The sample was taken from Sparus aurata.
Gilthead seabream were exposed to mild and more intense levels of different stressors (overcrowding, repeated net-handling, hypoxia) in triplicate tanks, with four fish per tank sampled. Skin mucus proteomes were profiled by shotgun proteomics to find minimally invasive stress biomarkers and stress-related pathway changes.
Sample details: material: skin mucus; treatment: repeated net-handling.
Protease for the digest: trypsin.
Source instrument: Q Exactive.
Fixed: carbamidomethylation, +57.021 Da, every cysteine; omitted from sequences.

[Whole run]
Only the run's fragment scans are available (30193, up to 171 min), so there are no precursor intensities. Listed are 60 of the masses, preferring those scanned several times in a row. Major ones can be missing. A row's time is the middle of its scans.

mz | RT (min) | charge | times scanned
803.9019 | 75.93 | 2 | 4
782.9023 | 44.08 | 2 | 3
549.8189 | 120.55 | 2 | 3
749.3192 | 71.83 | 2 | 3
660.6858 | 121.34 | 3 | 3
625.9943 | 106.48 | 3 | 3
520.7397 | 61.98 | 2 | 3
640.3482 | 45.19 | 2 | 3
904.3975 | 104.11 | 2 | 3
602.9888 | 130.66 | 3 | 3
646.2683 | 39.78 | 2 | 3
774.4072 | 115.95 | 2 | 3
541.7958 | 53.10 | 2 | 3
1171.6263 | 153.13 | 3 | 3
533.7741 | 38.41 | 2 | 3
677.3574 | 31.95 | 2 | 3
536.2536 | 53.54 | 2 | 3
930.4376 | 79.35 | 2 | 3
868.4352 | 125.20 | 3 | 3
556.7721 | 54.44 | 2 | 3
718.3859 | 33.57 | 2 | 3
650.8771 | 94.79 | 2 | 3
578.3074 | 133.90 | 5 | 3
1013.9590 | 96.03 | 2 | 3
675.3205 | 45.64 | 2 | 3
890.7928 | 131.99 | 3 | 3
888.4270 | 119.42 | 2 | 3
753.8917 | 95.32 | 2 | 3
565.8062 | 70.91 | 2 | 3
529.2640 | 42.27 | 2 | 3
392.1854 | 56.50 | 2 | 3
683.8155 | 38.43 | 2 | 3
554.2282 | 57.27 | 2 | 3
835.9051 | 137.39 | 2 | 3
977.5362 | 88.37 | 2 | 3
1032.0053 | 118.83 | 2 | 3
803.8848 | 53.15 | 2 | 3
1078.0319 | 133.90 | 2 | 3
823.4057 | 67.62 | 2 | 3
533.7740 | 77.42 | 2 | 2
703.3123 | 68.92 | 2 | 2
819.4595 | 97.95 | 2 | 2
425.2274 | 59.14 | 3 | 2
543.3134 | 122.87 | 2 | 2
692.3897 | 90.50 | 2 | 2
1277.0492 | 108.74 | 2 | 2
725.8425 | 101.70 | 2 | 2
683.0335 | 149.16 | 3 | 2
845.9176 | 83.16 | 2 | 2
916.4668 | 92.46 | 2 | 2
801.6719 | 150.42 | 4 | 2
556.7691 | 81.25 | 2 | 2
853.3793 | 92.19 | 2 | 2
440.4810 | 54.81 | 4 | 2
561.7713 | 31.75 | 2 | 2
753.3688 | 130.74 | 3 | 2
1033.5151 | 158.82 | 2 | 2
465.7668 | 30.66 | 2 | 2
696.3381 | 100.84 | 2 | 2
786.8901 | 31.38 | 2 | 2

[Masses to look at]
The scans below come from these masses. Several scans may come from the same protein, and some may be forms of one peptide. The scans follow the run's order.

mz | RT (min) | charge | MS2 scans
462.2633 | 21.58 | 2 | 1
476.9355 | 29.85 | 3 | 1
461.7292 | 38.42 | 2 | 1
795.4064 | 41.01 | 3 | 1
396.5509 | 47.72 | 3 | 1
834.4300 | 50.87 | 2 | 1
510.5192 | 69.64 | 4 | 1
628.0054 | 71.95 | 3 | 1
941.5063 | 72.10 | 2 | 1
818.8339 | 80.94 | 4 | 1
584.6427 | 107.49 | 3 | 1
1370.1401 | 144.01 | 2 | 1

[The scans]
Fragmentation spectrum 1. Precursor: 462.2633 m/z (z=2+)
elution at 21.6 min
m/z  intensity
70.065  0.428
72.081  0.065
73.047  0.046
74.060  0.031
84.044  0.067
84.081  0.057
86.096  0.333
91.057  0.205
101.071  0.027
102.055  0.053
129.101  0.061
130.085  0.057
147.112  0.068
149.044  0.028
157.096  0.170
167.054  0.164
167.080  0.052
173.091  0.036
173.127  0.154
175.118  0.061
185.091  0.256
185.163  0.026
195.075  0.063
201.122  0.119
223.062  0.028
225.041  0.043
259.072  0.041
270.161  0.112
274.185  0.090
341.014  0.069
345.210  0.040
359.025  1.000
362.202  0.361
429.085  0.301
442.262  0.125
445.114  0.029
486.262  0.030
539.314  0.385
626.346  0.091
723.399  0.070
Possible peptides:
1. LSPSPPPTK [very strong, 99%]
Source protein: Lamin A (LMNA, A0A671W445)
Assignments:
- Imm-P, 70.065
- Imm-T, 74.060
- Imm-K-NH3, 84.081
- Imm-L/I, 86.096
- y1-H2O, 129.101
- y1-NH3, 130.085
- y1, 147.112
- internal SP-CO, 157.096
- internal SP-H2O, 167.080
- a2, 173.127
- internal SP, 185.091
- b2, 201.122
- y5 2+, 270.161
- y3, 345.210
- y7 2+, 362.202
- y4, 442.262
- y5, 539.314
- y6, 626.346
- y7, 723.399

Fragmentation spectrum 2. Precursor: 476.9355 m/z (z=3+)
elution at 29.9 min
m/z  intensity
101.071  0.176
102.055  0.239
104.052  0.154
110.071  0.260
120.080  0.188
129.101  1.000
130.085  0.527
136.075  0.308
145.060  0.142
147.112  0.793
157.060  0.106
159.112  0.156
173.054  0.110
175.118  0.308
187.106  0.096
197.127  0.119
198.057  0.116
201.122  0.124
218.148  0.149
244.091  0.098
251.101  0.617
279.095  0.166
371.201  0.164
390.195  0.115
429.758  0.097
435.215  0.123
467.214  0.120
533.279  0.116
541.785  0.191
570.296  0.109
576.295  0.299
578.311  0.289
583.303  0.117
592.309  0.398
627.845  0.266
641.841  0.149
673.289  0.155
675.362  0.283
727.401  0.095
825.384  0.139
Possible peptides:
1. RVDAENRLQTVK [strong, 90%]
Source protein: Lamin A (LMNA, A0A671W445)
Assignments:
- Imm-Q, 101.071
- Imm-E, 102.055
- b2-NH3 2+, 120.080
- y1-H2O, 129.101
- y1-NH3, 130.085
- y1, 147.112
- b3, 371.201
- y7 2+, 429.758
- b9 2+, 541.785
- y10-H2O 2+, 578.311
- b10-H2O 2+, 583.303
- b10 2+, 592.309
- y11-H2O 2+, 627.845
- b11 2+, 641.841

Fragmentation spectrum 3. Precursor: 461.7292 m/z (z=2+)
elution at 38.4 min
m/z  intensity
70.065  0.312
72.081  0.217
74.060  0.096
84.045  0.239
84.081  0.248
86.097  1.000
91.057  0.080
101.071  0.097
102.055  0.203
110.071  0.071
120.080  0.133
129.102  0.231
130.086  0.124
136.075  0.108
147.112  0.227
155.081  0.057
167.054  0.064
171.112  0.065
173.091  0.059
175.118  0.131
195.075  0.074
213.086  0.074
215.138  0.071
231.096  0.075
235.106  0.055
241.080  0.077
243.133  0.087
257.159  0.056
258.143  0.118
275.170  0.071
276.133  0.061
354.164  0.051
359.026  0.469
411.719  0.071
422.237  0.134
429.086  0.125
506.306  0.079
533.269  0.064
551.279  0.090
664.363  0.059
Possible peptides:
1. EELEFQK [very strong, 99%]
Source protein: Lamin A (LMNA, A0A671W445)
Assignments:
- Imm-E-H2O, 84.045
- Imm-K-NH3, 84.081
- Imm-L/I, 86.097
- Imm-Q, 101.071
- a1, 102.055
- Imm-F, 120.080
- y1-H2O, 129.102
- y1-NH3, 130.086
- y1, 147.112
- internal EL-CO, 215.138
- a2, 231.096
- b2-H2O, 241.080
- internal EL, 243.133
- y2-H2O, 257.159
- y2-NH3, 258.143
- y2, 275.170
- internal FQ, 276.133
- b3-H2O, 354.164
- y3, 422.237
- y4-H2O, 533.269
- y4, 551.279
- y5, 664.363

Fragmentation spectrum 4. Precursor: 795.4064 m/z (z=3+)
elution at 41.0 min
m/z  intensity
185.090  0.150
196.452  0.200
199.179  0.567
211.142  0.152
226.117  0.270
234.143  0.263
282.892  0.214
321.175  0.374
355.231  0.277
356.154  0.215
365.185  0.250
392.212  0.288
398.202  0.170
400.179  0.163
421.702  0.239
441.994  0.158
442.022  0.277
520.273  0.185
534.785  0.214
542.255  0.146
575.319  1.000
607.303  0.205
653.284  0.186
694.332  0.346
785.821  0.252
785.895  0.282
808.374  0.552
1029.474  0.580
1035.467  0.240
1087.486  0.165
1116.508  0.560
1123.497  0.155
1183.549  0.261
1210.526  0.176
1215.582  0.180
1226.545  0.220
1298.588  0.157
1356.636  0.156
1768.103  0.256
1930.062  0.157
Possible peptides:
1. LLQSASAATAATASSSRNSSGAASSK at M+2 [weak, 50%]
2. LLQSASAATAATASSSRN(deam)SSGAASSK at M+1 [very weak, 35%]
The extra dalton could be deamidation or an isotope peak.
Source protein: Lamin A (LMNA, A0A671W445)
Assignments, taking the likeliest candidate:
- a2, 199.179
- y2, 234.143
- y3, 321.175
- b3, 355.231
- y4, 392.212
- y6, 520.273
- y7, 607.303
- y8, 694.332
- y9, 808.374

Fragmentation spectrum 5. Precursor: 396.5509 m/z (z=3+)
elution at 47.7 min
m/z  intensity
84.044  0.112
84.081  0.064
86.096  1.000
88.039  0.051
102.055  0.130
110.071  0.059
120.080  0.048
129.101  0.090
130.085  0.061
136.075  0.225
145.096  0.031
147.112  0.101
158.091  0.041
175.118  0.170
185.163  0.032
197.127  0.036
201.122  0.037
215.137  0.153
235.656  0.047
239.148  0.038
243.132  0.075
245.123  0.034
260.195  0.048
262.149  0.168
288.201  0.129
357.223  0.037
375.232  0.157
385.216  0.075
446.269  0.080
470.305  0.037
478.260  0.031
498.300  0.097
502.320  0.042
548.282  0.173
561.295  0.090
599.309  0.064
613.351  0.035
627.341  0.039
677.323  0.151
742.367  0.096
Possible peptides:
1. VRELEDALSR [very strong, 98%]
Source protein: Lamin A (LMNA, A0A671W445)
Assignments:
- Imm-E-H2O, 84.044
- Imm-L/I, 86.096
- Imm-D, 88.039
- Imm-E, 102.055
- b2-NH3 2+, 120.080
- y1-NH3, 158.091
- y1, 175.118
- internal LS, 201.122
- internal EL-CO, 215.137
- b2-NH3, 239.148
- internal EL, 243.132
- y2-NH3, 245.123
- y2, 262.149
- a3, 357.223
- y3, 375.232
- b3, 385.216
- y4, 446.269
- a4, 470.305
- b4, 498.300
- y5, 561.295
- b5, 627.341
- b6, 742.367

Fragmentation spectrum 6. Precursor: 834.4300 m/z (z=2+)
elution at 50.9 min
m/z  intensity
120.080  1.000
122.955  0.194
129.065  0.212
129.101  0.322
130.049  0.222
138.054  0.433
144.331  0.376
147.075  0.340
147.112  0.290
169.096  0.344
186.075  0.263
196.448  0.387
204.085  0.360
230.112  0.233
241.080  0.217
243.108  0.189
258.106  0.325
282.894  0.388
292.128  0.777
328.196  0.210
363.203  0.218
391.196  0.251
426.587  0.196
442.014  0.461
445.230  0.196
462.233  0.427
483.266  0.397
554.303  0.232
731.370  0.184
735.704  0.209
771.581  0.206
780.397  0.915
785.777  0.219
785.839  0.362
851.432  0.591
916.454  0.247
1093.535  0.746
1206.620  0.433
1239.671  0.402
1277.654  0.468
Possible peptides:
1. SGFVALNQAPEAHQAK [very strong, 99%]
Source protein: ATP-dependent RNA helicase (DDX1, A0A671WIC3)
Assignments:
- Imm-F, 120.080
- y1-H2O, 129.101
- y1, 147.112
- internal AP, 169.096
- internal NQ, 243.108
- b3, 292.128
- y3-H2O, 328.196
- a4, 363.203
- b4, 391.196
- b5, 462.233
- y4, 483.266
- y5, 554.303
- y7, 780.397
- y8, 851.432
- y10, 1093.535
- y11, 1206.620
- y12, 1277.654

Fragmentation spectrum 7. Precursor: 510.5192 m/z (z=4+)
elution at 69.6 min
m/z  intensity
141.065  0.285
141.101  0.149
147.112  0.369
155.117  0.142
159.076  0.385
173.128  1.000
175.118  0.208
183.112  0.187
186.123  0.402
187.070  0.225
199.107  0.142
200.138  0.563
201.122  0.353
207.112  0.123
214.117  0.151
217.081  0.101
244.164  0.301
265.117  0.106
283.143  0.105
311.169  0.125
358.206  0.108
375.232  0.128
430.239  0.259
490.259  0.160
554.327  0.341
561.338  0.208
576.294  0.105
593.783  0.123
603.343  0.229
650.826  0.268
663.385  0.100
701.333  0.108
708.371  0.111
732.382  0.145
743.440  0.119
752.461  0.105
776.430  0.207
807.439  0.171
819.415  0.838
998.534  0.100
Possible peptides:
1. GEDSVPETVHHVVVPVNPK [strong, 90%]
Source protein: ATP-dependent RNA helicase (DDX1, A0A671WIC3)
Assignments:
- y1, 147.112
- a2, 159.076
- b2, 187.070
- y2, 244.164
- internal PVN, 311.169
- y3, 358.206
- y5, 554.327
- y12 2+, 663.385
- internal PETVHH, 701.333
- y7, 752.461
- y14 2+, 776.430

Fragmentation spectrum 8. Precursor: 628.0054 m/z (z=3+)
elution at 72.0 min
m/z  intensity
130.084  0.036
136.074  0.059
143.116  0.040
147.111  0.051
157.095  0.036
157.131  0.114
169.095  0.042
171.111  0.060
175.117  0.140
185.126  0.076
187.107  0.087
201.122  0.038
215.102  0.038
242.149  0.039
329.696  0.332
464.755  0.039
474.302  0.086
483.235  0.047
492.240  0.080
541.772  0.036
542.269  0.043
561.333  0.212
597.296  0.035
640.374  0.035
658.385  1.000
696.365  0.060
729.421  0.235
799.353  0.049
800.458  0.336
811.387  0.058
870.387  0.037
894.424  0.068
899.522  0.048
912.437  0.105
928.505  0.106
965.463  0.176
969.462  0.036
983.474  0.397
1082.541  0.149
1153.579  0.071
Possible peptides:
1. ALSTSHVDTAVAAPSSVLR [very strong, 99%]
Source protein: Polypyrimidine tract-binding protein 1 (PTBP1, A0A671UKX6)
Assignments:
- internal AV-CO, 143.116
- a2, 157.131
- internal AP, 169.095
- internal AV, 171.111
- y1, 175.117
- b2, 185.126
- internal SV, 187.107
- internal LS, 201.122
- internal VD, 215.102
- internal AVA, 242.149
- y6 2+, 329.696
- y4, 474.302
- b10-H2O 2+, 483.235
- b10 2+, 492.240
- b11 2+, 541.772
- b11 2+ 13C, 542.269
- y5, 561.333
- b6, 597.296
- y6-H2O, 640.374
- y6, 658.385
- b7, 696.365
- y7, 729.421
- y8, 800.458
- b8, 811.387
- b9-H2O, 894.424
- y9, 899.522
- b9, 912.437
- b10-H2O, 965.463
- b10, 983.474
- b11, 1082.541
- b12, 1153.579

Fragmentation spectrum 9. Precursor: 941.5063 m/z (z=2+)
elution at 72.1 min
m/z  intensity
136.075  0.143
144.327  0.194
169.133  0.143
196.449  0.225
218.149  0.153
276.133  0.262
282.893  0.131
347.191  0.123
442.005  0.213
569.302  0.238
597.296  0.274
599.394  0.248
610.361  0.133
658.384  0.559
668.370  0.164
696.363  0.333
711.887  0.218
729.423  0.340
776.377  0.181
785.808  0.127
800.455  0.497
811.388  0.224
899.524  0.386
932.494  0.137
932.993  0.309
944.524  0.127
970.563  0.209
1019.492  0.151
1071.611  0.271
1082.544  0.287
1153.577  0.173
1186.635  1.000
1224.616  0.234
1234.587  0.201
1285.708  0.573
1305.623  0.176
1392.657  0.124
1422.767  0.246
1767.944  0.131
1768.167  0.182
Same neutral mass as scan 8, at another charge and at about the same time. The peaks in common include that scan's b7, b8, b11, b12, y6, y7, y8 and y9.
Possible peptides:
1. ALSTSHVDTAVAAPSSVLR [very strong, 99%]
Source protein: Polypyrimidine tract-binding protein 1 (PTBP1, A0A671UKX6)
Assignments:
- a6, 569.302
- b6, 597.296
- y6, 658.384
- a7, 668.370
- b7, 696.363
- y14 2+, 711.887
- y7, 729.423
- y8, 800.455
- b8, 811.388
- y9, 899.524
- prec-H2O 2+, 932.494
- prec-NH3 2+, 932.993
- y10, 970.563
- y11, 1071.611
- b11, 1082.544
- b12, 1153.577
- y12, 1186.635
- b13, 1224.616
- y13, 1285.708
- y14, 1422.767

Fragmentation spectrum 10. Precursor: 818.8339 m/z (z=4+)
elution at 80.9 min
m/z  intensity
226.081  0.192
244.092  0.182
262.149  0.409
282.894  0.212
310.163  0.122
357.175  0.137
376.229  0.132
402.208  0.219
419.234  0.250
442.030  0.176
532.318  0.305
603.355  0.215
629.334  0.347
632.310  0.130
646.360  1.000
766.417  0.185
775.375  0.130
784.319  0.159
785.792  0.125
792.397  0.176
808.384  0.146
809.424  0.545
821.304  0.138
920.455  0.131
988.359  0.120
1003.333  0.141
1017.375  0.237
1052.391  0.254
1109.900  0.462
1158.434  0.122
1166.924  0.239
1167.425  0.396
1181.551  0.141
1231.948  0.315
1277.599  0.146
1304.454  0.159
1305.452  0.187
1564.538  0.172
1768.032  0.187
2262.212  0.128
Possible peptides:
1. TLFHDDDDDDDMGAHSTSGADNEYN(deam)LRSR at M+2 [weak, 60%]
Source protein: Lamin A (LMNA, A0A671W445), if the peptide is right
Assignments:
- internal NE-H2O, 226.081
- internal NE, 244.092
- y2, 262.149
- y5-NH3, 629.334
- y5, 646.360
- y6-NH3, 792.397
- y6, 809.424
- b23 3+, 821.304
- y7-H2O, 920.455
- b18 2+, 988.359
- b20 2+, 1052.391
- b21 2+, 1109.900
- b22 2+, 1166.924
- b22 2+ 13C, 1167.425
- b11, 1304.454
- b11 13C, 1305.452

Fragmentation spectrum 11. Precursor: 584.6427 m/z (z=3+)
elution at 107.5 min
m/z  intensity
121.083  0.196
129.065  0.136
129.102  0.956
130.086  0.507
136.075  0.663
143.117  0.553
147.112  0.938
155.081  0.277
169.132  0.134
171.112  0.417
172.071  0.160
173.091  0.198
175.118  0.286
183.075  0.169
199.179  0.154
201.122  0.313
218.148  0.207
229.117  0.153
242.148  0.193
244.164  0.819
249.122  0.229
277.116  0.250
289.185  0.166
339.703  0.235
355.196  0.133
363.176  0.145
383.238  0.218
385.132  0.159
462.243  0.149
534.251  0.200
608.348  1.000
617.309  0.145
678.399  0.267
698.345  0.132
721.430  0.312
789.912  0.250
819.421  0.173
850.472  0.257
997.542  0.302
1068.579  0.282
Possible peptides:
1. NGNDLGLAFELPQHVK [very strong, 99%]
Source protein: ATP-dependent RNA helicase (DDX1, A0A671WIC3)
Assignments:
- y1-H2O, 129.102
- y1-NH3, 130.086
- y1, 147.112
- b2, 172.071
- internal GLA, 242.148
- internal PQH, 363.176
- y3, 383.238
- internal PQHV, 462.243
- y5, 608.348
- y6, 721.430
- y7, 850.472
- y8, 997.542
- y9, 1068.579

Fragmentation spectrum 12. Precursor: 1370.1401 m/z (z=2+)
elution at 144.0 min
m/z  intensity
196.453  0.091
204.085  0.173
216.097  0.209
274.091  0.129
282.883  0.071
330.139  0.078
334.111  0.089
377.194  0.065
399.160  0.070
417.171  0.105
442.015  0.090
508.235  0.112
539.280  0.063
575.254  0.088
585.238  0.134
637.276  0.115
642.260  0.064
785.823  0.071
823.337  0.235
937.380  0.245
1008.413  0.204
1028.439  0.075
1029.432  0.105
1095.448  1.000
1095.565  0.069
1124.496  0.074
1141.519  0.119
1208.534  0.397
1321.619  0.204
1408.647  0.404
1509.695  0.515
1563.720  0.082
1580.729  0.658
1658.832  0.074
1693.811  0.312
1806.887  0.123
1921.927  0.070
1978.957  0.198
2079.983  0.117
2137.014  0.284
Possible peptides:
1. SQNSWGTGDLLATSLISANGEEMAMR [very strong, 99%]
Source protein: Lamin A (LMNA, A0A671W445)
Assignments:
- b2, 216.097
- b3, 330.139
- y3, 377.194
- b4-H2O, 399.160
- b4, 417.171
- y4, 508.235
- b5-H2O, 585.238
- y5, 637.276
- b6-H2O, 642.260
- y7, 823.337
- y8, 937.380
- y9, 1008.413
- b10-H2O, 1028.439
- b10-NH3, 1029.432
- y10, 1095.448
- b11-H2O, 1141.519
- y11, 1208.534
- y12, 1321.619
- y13, 1408.647
- y14, 1509.695
- y15-NH3, 1563.720
- y15, 1580.729
- y16, 1693.811
- y17, 1806.887
- y18, 1921.927
- y19, 1978.957
- y20, 2079.983
- y21, 2137.014

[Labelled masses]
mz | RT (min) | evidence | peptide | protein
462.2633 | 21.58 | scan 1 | LSPSPPPTK | LMNA
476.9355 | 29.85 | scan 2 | RVDAENRLQTVK | LMNA
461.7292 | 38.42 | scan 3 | EELEFQK | LMNA
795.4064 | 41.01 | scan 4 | LLQSASAATAATASSSRNSSGAASSK at M+2 (uncertain) | LMNA
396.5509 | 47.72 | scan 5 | VRELEDALSR | LMNA
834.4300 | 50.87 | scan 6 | SGFVALNQAPEAHQAK | DDX1
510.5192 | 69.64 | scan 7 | GEDSVPETVHHVVVPVNPK | DDX1
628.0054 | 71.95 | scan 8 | ALSTSHVDTAVAAPSSVLR | PTBP1
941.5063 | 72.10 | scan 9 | ALSTSHVDTAVAAPSSVLR | PTBP1
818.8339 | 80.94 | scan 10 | TLFHDDDDDDDMGAHSTSGADNEYN(deam)LRSR at M+2 (uncertain) | LMNA, if the peptide is right
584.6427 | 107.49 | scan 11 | NGNDLGLAFELPQHVK | DDX1
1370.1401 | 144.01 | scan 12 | SQNSWGTGDLLATSLISANGEEMAMR | LMNA

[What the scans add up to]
- Scans 1, 2, 3, 4, 5 and 12: 6 peptides of Lamin A (LMNA, A0A671W445). These scans cover residues 183-201, 313-322, 382-390, 407-432 and 542-567 of its 651 residues. Scan 10 may belong here too.
- Scans 6, 7 and 11: 3 peptides of ATP-dependent RNA helicase (DDX1, A0A671WIC3). These scans cover residues 208-223, 253-268 and 433-451 of its 740 residues.